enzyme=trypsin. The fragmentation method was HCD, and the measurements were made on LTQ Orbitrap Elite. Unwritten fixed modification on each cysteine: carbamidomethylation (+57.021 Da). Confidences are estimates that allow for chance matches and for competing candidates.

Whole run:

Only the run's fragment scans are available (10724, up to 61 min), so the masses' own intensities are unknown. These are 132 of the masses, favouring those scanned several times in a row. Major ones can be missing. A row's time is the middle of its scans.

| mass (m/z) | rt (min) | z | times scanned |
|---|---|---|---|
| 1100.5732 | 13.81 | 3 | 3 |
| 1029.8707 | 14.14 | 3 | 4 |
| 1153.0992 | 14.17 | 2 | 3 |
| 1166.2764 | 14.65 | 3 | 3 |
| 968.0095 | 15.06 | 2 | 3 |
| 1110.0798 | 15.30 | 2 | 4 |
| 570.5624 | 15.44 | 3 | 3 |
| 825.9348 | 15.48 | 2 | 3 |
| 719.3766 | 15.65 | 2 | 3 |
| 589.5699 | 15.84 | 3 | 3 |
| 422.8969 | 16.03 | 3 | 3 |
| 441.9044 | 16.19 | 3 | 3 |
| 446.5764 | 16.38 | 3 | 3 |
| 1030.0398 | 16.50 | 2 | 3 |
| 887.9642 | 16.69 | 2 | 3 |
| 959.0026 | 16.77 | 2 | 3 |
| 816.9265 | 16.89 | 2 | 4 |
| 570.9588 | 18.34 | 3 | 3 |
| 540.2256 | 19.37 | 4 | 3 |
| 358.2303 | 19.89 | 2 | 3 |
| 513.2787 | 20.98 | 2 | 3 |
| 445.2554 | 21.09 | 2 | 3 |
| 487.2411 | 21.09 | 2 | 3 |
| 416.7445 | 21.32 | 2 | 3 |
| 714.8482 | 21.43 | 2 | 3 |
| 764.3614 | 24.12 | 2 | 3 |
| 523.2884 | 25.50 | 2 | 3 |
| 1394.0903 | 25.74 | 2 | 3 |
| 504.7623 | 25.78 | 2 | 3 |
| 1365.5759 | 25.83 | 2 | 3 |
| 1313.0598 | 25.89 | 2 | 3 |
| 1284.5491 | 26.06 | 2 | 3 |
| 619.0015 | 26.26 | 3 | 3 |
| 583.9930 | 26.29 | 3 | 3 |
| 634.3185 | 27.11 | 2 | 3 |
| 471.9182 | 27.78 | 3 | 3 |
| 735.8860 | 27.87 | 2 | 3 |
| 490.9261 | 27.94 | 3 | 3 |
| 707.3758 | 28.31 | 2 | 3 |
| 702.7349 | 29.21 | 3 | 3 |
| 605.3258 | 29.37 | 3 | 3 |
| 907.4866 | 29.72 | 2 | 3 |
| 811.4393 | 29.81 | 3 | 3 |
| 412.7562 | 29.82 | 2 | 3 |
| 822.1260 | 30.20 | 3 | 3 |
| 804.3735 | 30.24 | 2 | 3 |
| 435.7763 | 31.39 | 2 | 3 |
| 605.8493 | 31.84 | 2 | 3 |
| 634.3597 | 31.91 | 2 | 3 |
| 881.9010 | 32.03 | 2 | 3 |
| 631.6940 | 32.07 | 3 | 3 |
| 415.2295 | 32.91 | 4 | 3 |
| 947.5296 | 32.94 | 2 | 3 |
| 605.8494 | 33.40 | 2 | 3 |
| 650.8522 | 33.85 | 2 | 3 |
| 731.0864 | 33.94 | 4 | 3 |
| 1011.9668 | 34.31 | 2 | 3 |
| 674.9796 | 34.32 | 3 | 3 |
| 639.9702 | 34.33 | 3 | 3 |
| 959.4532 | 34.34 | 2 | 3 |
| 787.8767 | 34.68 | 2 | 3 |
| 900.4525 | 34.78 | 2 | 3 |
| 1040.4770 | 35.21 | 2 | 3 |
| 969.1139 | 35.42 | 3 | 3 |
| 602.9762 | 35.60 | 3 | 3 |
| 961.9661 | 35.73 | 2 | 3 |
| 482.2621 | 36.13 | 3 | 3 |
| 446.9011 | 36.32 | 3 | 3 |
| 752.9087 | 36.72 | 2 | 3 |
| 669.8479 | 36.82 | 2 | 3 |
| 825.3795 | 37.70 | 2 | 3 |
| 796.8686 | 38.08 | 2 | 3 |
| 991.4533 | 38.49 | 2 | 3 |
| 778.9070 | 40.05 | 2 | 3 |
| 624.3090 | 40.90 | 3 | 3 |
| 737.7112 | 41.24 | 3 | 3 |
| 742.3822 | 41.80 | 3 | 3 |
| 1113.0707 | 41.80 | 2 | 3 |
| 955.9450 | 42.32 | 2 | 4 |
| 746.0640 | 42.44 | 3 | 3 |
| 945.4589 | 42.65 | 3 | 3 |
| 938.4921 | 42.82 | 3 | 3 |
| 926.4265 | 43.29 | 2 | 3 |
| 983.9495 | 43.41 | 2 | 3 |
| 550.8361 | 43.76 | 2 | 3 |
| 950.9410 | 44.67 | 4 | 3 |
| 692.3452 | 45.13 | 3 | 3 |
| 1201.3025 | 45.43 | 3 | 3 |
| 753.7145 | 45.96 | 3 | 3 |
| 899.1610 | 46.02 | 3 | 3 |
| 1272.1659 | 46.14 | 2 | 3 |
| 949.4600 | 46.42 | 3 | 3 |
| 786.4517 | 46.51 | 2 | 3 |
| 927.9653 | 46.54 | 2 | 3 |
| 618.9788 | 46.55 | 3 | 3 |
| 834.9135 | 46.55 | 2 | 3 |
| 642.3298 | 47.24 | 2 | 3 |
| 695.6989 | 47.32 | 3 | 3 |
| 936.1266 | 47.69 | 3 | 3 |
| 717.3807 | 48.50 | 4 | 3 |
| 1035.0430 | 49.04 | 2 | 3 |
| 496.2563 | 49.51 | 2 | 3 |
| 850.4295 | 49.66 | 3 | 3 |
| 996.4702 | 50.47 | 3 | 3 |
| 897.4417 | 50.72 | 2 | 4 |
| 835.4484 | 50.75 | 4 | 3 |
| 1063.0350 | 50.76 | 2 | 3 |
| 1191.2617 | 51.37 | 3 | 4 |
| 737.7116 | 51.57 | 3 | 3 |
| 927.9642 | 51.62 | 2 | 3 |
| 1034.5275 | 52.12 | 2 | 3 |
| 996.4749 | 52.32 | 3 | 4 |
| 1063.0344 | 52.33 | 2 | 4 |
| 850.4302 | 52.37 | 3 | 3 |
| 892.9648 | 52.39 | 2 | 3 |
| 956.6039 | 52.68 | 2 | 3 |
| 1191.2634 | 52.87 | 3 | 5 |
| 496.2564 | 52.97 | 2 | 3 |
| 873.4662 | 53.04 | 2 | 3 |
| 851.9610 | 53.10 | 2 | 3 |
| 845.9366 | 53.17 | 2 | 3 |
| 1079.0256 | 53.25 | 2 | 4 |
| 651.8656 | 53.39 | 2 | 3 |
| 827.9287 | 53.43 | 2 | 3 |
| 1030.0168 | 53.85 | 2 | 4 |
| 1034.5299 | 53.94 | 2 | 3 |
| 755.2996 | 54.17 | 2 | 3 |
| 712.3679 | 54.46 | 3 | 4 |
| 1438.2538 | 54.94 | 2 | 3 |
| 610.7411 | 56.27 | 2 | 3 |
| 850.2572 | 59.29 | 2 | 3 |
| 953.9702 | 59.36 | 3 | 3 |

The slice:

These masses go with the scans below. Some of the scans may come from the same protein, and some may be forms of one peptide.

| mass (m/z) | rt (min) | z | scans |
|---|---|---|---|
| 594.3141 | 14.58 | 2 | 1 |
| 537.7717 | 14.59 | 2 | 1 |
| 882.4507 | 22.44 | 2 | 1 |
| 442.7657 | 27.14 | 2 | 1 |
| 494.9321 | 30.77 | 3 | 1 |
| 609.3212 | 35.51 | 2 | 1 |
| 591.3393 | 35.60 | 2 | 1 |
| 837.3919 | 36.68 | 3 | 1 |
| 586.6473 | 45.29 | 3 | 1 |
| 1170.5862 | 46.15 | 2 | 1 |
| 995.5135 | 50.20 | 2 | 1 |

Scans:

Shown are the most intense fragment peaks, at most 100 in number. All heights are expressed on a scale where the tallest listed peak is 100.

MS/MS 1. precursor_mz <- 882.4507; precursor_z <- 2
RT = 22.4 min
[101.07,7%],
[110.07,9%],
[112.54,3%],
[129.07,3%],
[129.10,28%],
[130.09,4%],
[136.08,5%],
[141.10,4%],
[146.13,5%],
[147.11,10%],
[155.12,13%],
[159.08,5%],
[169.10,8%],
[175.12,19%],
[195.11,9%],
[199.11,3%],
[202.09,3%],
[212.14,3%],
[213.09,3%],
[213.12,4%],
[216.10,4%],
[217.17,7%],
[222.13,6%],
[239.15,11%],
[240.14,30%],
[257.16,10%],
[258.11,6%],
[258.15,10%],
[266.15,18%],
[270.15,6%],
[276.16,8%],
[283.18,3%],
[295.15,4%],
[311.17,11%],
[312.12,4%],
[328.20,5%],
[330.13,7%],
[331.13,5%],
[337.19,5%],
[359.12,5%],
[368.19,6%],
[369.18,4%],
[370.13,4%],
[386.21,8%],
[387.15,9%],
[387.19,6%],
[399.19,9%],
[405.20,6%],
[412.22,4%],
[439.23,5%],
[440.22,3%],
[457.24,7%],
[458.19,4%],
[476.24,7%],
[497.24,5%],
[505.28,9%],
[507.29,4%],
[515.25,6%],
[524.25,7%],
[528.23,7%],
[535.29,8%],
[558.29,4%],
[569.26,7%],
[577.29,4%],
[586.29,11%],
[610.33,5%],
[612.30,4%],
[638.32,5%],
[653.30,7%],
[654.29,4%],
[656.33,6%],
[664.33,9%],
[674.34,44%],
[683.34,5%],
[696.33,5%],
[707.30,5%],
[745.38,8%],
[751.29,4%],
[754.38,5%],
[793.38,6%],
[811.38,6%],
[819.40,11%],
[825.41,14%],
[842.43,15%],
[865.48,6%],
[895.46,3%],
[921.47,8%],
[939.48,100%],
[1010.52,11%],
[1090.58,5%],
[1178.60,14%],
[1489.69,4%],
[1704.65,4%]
Candidates, best first:
- KQEEAPAAPPAPTAEEK (0.99)
Ion assignments:
ion	m/z
imm. Q	101.07
y1-H2O	129.10
y1-NH3	130.09
internal AP-CO	141.10
y1	147.11
internal AP	169.10
internal PP	195.11
internal PT	199.11
b2-H2O	239.15
b2-NH3	240.14
b2	257.16
internal QE	258.11
y2-H2O	258.15
internal APP	266.15
internal APT	270.15
y2	276.16
internal APAA	311.17
internal EEA-H2O	312.12
internal EEA	330.13
internal PAAP	337.19
b3-H2O	368.19
b3-NH3	369.18
b3	386.21
internal QEE	387.15
y3-H2O	387.19
internal PTAE	399.19
y3	405.20
internal QEEA	458.19
y4	476.24
b4-H2O	497.24
internal PAAPPA	505.28
b4	515.25
internal PTAEE	528.23
internal PPAPTA	535.29
a5	558.29
b5-NH3	569.26
y5	577.29
b5	586.29
y6-H2O	656.33
y6	674.34
b6	683.34
y7	745.38
b7	754.38
b8	825.41
y8	842.43
y9-H2O	921.47
y9	939.48
y10	1010.52
b11	1090.58
y12	1178.60

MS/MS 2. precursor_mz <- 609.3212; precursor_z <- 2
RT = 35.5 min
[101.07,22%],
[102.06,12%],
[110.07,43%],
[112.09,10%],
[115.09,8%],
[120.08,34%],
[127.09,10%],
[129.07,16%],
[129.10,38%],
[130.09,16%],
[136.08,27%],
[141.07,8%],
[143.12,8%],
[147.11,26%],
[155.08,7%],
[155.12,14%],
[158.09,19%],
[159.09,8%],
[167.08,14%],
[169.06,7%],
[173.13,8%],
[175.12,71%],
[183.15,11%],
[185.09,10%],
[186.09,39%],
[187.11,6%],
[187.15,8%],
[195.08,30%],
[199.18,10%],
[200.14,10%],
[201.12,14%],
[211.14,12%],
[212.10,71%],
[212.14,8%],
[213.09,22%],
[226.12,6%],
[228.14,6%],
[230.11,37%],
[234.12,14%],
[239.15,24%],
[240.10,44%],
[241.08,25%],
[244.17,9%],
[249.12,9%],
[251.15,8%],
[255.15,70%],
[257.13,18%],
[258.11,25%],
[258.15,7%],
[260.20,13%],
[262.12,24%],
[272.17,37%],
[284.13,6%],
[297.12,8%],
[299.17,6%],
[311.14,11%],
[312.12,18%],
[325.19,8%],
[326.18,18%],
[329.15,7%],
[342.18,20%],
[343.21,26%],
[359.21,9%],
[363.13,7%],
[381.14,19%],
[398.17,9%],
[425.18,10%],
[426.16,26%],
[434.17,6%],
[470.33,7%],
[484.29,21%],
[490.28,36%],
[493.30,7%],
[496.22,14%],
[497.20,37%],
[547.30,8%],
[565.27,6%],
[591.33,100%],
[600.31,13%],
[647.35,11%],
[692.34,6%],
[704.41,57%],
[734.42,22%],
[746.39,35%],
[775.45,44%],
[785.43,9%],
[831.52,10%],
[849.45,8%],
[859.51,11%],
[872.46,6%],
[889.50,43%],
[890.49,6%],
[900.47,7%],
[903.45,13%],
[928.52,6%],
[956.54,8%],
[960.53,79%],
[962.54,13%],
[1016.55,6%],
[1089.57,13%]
Candidates, best first:
- QEANALTFAPR (0.99)
Ion assignments:
ion	m/z
a1	101.07
imm. E	102.06
imm. R-NH3	112.09
imm. F	120.08
y1-NH3	158.09
y1	175.12
internal AN	186.09
a2	230.11
b2-H2O	240.10
b2-NH3	241.08
internal TF	249.12
y2-NH3	255.15
internal ANA	257.13
b2	258.11
y2	272.17
internal NAL	299.17
b3-H2O	311.14
b3-NH3	312.12
y3-NH3	326.18
b3	329.15
y3	343.21
b4-H2O	425.18
b4-NH3	426.16
y4	490.28
b5-H2O	496.22
b5-NH3	497.20
y5	591.33
y6	704.41
y7	775.45
y8-NH3	872.46
y8	889.50
y9	960.53
y10	1089.57

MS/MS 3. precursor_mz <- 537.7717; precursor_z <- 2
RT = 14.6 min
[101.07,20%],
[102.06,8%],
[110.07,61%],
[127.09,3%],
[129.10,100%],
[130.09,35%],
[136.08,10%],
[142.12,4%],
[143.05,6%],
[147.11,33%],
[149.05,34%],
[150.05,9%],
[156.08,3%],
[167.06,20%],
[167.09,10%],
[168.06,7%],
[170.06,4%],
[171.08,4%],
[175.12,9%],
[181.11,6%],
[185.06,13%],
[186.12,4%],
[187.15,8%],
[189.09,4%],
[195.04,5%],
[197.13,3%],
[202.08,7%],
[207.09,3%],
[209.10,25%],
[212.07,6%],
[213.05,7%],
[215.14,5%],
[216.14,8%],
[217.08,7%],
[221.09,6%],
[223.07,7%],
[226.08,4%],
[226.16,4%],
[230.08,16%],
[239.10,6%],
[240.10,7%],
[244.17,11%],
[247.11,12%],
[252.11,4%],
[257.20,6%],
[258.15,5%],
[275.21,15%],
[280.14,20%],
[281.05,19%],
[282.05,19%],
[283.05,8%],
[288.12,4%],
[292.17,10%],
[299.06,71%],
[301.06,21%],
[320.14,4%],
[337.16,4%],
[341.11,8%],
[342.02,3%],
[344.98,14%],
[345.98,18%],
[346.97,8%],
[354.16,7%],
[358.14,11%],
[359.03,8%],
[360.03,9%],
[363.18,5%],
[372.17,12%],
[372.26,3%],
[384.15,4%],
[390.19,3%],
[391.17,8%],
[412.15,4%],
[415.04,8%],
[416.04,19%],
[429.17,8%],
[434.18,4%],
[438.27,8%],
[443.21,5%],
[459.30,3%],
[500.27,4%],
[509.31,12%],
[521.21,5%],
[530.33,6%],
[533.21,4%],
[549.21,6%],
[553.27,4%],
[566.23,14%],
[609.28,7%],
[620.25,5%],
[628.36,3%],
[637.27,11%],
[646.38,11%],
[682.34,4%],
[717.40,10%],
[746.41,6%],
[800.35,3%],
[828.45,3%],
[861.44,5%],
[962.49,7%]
Candidates, best first:
- DNQAHAYKK (0.99)
Ion assignments:
ion	m/z
imm. Q	101.07
imm. H	110.07
y1-H2O	129.10
y1-NH3	130.09
imm. Y	136.08
y1	147.11
a2	202.08
b2-H2O	212.07
b2-NH3	213.05
b2	230.08
y2-H2O	257.20
y2	275.21
internal AHA	280.14
internal QAH	337.16
b3-NH3	341.11
b3	358.14
internal HAY	372.17
b4-NH3	412.15
b4	429.17
y3	438.27
internal AHAY	443.21
internal HAYK	500.27
y4	509.31
b5-NH3	549.21
b5	566.23
a6	609.28
b6-NH3	620.25
b6	637.27
y5	646.38
y6	717.40

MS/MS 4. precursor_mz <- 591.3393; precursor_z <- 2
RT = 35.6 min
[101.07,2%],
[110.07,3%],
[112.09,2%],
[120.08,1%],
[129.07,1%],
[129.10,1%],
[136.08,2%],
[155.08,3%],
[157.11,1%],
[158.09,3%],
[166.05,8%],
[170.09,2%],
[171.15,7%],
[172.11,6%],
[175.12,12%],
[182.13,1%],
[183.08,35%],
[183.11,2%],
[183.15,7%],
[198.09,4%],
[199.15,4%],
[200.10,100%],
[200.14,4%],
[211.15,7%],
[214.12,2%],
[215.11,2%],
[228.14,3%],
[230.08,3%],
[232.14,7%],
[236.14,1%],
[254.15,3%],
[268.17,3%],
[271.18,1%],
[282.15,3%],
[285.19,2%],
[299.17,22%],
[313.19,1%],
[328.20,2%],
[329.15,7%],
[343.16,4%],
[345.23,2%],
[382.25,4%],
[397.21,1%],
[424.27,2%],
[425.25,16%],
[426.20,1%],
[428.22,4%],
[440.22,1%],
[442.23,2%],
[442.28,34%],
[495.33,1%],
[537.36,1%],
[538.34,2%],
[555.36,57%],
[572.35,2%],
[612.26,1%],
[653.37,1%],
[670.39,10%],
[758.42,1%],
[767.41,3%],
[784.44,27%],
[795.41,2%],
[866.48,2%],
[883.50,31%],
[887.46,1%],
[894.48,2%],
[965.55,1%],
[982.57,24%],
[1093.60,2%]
Candidates, best first:
- AQVVNDLPIGR (0.99)
Ion assignments:
ion	m/z
imm. Q	101.07
imm. R-NH3	112.09
y1-H2O	157.11
y1-NH3	158.09
internal VV-CO	171.15
a2	172.11
y1	175.12
b2-NH3	183.08
internal LP-CO	183.15
internal VV	199.15
b2	200.10
internal QV-CO	200.14
internal LP	211.15
internal VN	214.12
y2-NH3	215.11
internal QV	228.14
internal ND	230.08
y2	232.14
internal PIG	268.17
a3	271.18
b3-NH3	282.15
b3	299.17
internal VVN	313.19
y3-NH3	328.20
internal VND	329.15
internal NDL	343.16
y3	345.23
y4-H2O	424.27
y4-NH3	425.25
internal VVND	428.22
internal NDLP	440.22
internal VNDL	442.23
y4	442.28
y5-NH3	538.34
y5	555.36
y6-NH3	653.37
y6	670.39
y7-NH3	767.41
y7	784.44
y8-NH3	866.48
y8	883.50
y9-NH3	965.55
y9	982.57
y10-NH3	1093.60

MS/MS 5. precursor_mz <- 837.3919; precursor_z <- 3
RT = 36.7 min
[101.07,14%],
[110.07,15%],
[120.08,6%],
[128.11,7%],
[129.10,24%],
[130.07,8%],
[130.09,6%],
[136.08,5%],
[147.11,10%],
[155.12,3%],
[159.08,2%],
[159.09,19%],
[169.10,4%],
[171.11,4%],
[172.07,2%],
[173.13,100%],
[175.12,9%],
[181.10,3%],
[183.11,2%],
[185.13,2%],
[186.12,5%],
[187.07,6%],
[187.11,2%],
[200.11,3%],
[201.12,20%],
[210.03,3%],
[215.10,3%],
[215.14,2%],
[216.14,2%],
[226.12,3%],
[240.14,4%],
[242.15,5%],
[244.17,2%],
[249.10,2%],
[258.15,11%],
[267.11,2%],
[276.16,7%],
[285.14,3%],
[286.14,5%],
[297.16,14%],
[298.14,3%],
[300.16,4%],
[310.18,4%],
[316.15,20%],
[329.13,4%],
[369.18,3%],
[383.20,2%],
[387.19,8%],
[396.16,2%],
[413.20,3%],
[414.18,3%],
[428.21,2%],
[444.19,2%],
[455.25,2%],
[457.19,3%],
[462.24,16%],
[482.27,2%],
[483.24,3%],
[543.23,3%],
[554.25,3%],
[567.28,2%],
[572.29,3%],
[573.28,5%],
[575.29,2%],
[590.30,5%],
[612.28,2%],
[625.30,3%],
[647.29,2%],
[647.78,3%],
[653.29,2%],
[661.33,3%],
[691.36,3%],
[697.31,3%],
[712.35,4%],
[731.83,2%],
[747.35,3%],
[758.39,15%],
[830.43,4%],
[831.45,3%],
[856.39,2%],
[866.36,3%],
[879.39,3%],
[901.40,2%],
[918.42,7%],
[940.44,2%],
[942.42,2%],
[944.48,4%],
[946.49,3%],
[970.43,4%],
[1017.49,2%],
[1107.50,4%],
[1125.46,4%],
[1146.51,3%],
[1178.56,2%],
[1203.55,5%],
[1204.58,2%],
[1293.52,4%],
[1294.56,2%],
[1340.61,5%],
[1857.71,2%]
Candidates, best first:
- TVDALQ[Deamidated]FHEQHGEVCPAQWEK (0.45)
- TVDALQFHEQ[Deamidated]HGEVCPAQWEK (0.35)
- TVDALQFHEQHGEVCPAQWEK picked at isotope +1 (0.10)
Deamidation and a 13C precursor both add about 1 Da.
Ion assignments, taking the likeliest candidate:
ion	m/z
imm. Q	101.07
imm. H	110.07
imm. F	120.08
y1-H2O	129.10
y2-NH3 2+	130.07
y1-NH3	130.09
y1	147.11
internal DA-CO	159.08
imm. W	159.09
internal PA	169.10
a2	173.13
b2-H2O	183.11
internal AL	185.13
internal DA	187.07
internal VD-CO	187.11
internal AQ	200.11
b2	201.12
internal VD	215.10
y2-H2O	258.15
internal HE	267.11
y2	276.16
internal FH	285.14
internal VDA	286.14
internal PAQ	297.16
b3-H2O	298.14
internal DAL	300.16
b3	316.15
internal CPA	329.13
b4-H2O	369.18
b4	387.19
internal Q[Deamidated]FH	414.18
internal QWE	444.19
internal CPAQ	457.19
y3	462.24
b5-H2O	482.27
internal PAQW	483.24
y4-H2O	572.29
y4	590.30
internal PAQWE	612.28
y5	661.33
b13 2+	747.35
y6	758.39
y7-NH3	901.40
y7	918.42
y8	1017.49
y10	1203.55
y11	1340.61

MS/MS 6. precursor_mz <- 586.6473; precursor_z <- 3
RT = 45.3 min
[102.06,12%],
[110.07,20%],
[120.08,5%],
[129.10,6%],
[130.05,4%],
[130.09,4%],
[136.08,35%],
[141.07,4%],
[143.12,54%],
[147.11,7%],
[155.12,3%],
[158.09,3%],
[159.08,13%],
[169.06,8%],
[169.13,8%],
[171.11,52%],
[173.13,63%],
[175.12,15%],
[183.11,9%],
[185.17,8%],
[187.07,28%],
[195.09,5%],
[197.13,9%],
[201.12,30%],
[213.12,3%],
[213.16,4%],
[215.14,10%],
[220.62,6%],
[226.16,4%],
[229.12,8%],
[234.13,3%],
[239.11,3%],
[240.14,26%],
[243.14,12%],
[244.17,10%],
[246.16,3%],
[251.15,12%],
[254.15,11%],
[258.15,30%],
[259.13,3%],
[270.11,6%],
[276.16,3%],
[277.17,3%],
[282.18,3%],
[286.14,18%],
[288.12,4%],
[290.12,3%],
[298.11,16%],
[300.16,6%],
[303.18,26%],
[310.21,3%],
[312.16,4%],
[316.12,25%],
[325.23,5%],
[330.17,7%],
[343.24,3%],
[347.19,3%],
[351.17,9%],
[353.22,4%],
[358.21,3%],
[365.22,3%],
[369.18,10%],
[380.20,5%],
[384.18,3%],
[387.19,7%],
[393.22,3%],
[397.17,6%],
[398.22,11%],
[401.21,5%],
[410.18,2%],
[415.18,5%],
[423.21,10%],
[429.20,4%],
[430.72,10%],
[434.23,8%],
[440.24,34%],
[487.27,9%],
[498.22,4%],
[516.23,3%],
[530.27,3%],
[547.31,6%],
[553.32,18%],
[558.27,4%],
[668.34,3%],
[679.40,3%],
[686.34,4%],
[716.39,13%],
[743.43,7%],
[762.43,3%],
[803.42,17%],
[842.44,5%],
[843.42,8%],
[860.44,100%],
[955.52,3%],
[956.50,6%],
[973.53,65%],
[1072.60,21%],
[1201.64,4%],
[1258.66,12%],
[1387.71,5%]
Candidates, best first:
- VASLEGEVLGSYLHGAR (0.99)
Ion assignments:
ion	m/z
imm. E	102.06
imm. H	110.07
imm. Y	136.08
internal AS-H2O	141.07
a2	143.12
y1-NH3	158.09
internal AS	159.08
internal EG-H2O	169.06
b2	171.11
internal SL-CO	173.13
y1	175.12
internal SL-H2O	183.11
internal VL-CO	185.17
internal EG	187.07
internal HG	195.09
internal SL	201.12
internal VL	213.16
internal LE-CO	215.14
y4 2+	220.62
internal EV	229.12
b3-H2O	240.14
internal LE	243.14
y2	246.16
internal LH	251.15
b3	258.15
y5 2+	277.17
internal GEV	286.14
internal EGE-H2O	298.11
internal LEG	300.16
y3	303.18
internal SLE-H2O	312.16
internal EGE	316.12
internal SLE	330.17
b4-H2O	353.22
internal SLEG	387.19
internal ASLE	401.21
internal EGEV	415.18
y4-NH3	423.21
internal LEGE	429.20
y8 2+	430.72
y4	440.24
y9 2+	487.27
y5	553.32
b7-H2O	668.34
b7	686.34
y6	716.39
y7	803.42
y8-H2O	842.44
y8-NH3	843.42
y8	860.44
b10	955.52
y9-NH3	956.50
y9	973.53
y10	1072.60
y11	1201.64
y12	1258.66
y13	1387.71

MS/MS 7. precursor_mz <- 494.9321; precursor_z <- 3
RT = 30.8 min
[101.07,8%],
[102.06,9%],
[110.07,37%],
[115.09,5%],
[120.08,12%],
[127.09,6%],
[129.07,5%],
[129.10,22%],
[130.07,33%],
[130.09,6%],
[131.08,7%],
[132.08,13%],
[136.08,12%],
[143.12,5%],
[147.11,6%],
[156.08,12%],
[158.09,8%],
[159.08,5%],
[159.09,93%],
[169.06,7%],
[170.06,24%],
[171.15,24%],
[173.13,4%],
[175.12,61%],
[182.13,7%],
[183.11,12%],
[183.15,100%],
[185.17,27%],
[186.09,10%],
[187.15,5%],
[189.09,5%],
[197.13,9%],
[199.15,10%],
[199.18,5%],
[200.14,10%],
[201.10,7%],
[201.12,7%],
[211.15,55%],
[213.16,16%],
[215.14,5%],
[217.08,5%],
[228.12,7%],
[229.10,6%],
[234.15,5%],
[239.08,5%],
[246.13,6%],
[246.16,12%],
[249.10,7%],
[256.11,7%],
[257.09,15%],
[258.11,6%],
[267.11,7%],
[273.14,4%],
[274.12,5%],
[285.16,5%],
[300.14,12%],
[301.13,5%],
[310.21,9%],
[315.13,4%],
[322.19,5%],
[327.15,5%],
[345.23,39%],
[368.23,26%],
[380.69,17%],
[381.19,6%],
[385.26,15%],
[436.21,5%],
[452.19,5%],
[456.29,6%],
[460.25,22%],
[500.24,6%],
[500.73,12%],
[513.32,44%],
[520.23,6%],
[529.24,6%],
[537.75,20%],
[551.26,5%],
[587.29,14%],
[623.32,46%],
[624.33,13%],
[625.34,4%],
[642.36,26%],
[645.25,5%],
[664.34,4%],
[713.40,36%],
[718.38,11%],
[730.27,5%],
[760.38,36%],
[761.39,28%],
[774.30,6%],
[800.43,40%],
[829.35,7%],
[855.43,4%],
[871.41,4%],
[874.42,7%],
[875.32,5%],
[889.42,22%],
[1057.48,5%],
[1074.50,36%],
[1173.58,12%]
Candidates, best first:
- PLVVGQEHYDVAR (0.99)
Ion assignments:
ion	m/z
imm. Q	101.07
imm. E	102.06
imm. H	110.07
imm. Y	136.08
y1-NH3	158.09
internal VV-CO	171.15
y1	175.12
a2	183.15
internal LV-CO	185.17
internal GQ	186.09
internal VV	199.15
b2	211.15
internal LV	213.16
y2	246.16
internal EH-H2O	249.10
internal EH	267.11
internal VGQ	285.16
b3	310.21
internal GQE	315.13
y3	345.23
y6 2+	380.69
y7-H2O 2+	436.21
internal GQEH	452.19
y4	460.25
y8-H2O 2+	500.24
y8-NH3 2+	500.73
y9-NH3 2+	529.24
y9 2+	537.75
y10 2+	587.29
y5	623.32
y6	760.38
y7-H2O	871.41
y7	889.42
y9-NH3	1057.48
y9	1074.50
y10	1173.58

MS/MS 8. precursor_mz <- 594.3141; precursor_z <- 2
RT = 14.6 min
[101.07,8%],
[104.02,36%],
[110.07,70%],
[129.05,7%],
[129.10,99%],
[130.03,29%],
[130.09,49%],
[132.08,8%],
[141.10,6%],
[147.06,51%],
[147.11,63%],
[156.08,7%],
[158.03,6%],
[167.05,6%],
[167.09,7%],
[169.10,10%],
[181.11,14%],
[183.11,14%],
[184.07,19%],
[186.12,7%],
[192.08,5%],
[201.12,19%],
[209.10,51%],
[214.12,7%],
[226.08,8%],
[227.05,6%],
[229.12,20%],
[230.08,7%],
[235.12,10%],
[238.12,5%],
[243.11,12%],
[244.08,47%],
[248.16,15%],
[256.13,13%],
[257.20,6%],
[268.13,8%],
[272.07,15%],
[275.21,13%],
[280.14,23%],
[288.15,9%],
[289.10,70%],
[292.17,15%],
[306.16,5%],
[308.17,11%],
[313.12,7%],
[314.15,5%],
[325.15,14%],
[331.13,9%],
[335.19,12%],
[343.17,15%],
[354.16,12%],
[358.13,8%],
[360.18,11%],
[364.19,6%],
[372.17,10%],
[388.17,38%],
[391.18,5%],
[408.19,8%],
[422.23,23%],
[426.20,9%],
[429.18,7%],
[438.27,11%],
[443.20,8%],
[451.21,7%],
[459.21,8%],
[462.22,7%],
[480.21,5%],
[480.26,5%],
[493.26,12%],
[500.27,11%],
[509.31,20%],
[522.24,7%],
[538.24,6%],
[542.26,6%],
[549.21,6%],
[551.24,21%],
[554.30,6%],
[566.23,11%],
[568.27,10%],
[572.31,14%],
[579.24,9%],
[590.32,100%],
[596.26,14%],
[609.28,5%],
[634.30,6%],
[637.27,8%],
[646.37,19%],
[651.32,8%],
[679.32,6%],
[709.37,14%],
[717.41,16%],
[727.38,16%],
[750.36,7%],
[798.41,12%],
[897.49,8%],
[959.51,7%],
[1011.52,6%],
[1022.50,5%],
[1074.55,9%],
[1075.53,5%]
Relative to scan 3, the neutral mass is about 113.08 Da heavier. The peaks in common include scan 3's y1, y2, y3, y4, y5 and y6. Moved by the same mass: scan 3's b2 to 343.17 (b3 here), b4 to 542.26 (b5 here), b5 to 679.32 (b6 here), b6 to 750.36 (b7 here).
Candidates, best first:
- LDNQAHAYKK (0.99)
Ion assignments:
ion	m/z
imm. Q	101.07
imm. H	110.07
y1-H2O	129.10
y1-NH3	130.09
y1	147.11
a2	201.12
b2	229.12
y2-H2O	257.20
y2	275.21
internal AHA	280.14
internal NQA	314.15
b3-H2O	325.15
b3	343.17
internal HAY	372.17
internal DNQA	429.18
y3	438.27
internal AHAY	443.20
internal NQAH	451.21
y8 2+	480.26
internal HAYK	500.27
y4	509.31
b5	542.26
y5	646.37
a6	651.32
b6	679.32
y6	717.41
b7	750.36
y8	959.51
y9	1074.55

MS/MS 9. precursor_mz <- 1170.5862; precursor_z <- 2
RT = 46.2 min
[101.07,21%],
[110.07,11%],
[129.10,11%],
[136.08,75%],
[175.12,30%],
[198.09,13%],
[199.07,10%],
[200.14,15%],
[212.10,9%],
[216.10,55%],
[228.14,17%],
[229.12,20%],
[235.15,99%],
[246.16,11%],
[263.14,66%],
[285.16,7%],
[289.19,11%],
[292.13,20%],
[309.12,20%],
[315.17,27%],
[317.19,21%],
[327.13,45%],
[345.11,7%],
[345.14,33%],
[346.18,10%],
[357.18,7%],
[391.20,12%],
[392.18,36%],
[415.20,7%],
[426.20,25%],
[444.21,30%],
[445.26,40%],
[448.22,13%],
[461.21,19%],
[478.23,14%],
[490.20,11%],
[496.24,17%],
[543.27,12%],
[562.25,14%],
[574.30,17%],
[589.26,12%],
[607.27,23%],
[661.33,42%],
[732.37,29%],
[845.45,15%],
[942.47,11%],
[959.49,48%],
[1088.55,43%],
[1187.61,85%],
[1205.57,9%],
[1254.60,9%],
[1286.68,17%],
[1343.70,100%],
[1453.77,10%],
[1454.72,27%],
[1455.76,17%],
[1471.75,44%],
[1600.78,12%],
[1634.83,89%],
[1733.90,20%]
Candidates, best first:
- YVESQVYQGVVENLASEQAAR (0.99)
Ion assignments:
ion	m/z
imm. Q	101.07
imm. Y	136.08
y1	175.12
internal SQ-H2O	198.09
internal QV-CO	200.14
internal SQ	216.10
internal QV	228.14
internal VE	229.12
a2	235.15
y2	246.16
b2	263.14
internal QGV	285.16
internal YQ	292.13
internal SQV	315.17
y3	317.19
internal ESQ-H2O	327.13
internal ESQ	345.14
internal ENL	357.18
internal QVY	391.20
b3	392.18
internal VESQ	444.21
y4	445.26
internal VYQG	448.22
b4-H2O	461.21
internal SQVY	478.23
y5	574.30
b5-H2O	589.26
b5	607.27
y6	661.33
y7	732.37
y8	845.45
y9-NH3	942.47
y9	959.49
y10	1088.55
y11	1187.61
y12	1286.68
y13	1343.70
y14-H2O	1453.77
y14-NH3	1454.72
y14	1471.75
y15	1634.83
y16	1733.90

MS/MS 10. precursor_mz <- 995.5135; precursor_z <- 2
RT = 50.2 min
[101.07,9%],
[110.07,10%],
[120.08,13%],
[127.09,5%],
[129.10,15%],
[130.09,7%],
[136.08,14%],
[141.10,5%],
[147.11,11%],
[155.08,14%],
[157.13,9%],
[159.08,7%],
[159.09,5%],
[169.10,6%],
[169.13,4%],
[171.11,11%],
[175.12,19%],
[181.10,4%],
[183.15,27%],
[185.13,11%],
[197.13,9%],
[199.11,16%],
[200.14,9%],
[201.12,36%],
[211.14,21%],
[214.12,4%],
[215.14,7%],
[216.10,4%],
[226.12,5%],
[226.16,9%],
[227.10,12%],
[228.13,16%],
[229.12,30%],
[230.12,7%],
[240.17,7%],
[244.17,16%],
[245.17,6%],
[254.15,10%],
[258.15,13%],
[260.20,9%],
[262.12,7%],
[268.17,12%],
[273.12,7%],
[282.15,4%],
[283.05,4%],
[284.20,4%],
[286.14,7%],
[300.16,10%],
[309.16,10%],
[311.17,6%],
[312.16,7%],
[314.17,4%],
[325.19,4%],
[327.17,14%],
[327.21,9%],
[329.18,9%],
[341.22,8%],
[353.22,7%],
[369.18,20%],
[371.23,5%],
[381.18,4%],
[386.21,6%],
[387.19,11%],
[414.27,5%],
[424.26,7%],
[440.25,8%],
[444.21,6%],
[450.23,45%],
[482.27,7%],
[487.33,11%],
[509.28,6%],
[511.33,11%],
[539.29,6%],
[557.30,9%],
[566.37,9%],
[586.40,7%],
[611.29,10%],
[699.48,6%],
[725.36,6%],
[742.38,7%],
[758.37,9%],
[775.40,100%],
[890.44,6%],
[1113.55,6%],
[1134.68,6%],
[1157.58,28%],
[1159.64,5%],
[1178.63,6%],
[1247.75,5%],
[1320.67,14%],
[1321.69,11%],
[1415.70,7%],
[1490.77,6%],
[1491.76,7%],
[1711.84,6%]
Candidates, best first:
- N[Deamidated]IASLGIYPAVDPLDSTSR (0.98)
Ion assignments:
ion	m/z
imm. Y	136.08
y1	175.12
a2	201.12
b2	229.12
internal SLG	258.15
internal PAV	268.17
b3-H2O	282.15
internal LGI	284.20
internal AVD	286.14
b3	300.16
internal VDP	312.16
internal ASLG	329.18
b4-H2O	369.18
internal SLGI	371.23
b4	387.19
y4	450.23
b5-H2O	482.27
b6-H2O	539.29
b6	557.30
y7-NH3	758.37
y7	775.40
y8	890.44
y11	1157.58
y12	1320.67
y13-H2O	1415.70
y14	1490.77
b17-NH3	1711.84

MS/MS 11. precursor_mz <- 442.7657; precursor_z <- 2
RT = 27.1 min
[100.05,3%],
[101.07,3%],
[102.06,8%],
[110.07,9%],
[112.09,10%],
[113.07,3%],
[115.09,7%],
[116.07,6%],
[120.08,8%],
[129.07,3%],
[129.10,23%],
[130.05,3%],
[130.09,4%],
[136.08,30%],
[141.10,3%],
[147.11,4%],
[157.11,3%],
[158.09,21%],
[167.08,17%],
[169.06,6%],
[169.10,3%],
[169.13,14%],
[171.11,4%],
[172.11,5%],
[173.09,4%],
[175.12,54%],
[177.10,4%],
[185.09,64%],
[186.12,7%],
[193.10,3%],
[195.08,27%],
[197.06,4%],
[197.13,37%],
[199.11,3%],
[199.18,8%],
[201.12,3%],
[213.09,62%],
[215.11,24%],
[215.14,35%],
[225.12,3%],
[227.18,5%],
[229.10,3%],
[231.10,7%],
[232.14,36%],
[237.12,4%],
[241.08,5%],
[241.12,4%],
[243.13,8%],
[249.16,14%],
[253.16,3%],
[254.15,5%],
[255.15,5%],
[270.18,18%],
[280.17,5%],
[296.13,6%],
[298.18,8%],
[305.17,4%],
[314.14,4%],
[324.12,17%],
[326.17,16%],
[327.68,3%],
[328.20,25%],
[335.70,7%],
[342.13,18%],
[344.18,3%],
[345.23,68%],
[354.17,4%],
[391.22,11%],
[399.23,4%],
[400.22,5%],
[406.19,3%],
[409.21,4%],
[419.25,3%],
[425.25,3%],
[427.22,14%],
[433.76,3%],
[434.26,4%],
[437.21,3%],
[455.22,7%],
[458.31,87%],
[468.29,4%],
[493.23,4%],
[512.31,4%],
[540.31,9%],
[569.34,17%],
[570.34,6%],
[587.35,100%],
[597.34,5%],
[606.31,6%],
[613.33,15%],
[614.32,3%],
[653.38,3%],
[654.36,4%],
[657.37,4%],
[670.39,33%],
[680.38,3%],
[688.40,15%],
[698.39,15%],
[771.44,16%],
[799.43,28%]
Candidates, best first:
- LPDTLGLR (0.90)
Ion assignments:
ion	m/z
imm. R-NH3	112.09
y1-H2O	157.11
y1-NH3	158.09
y1	175.12
internal PDT-H2O	296.13
a3	298.18
internal PDT	314.14
b3	326.17
y3-NH3	328.20
y3	345.23
a4	399.23
b4-H2O	409.21
b4	427.22
parent-H2O 2+	433.76
parent-NH3 2+	434.26
y4	458.31
a5	512.31
b5	540.31
y7	771.44

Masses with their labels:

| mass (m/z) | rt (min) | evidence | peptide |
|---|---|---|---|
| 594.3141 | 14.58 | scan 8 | LDNQAHAYKK |
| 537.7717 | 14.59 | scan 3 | DNQAHAYKK |
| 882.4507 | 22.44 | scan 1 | KQEEAPAAPPAPTAEEK |
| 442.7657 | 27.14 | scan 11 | LPDTLGLR |
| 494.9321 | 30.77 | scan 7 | PLVVGQEHYDVAR |
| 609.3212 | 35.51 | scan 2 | QEANALTFAPR |
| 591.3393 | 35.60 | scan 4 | AQVVNDLPIGR |
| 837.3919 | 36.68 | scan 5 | TVDALQ[Deamidated]FHEQHGEVCPAQWEK (uncertain) |
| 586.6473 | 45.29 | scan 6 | VASLEGEVLGSYLHGAR |
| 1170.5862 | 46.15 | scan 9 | YVESQVYQGVVENLASEQAAR |
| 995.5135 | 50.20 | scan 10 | N[Deamidated]IASLGIYPAVDPLDSTSR |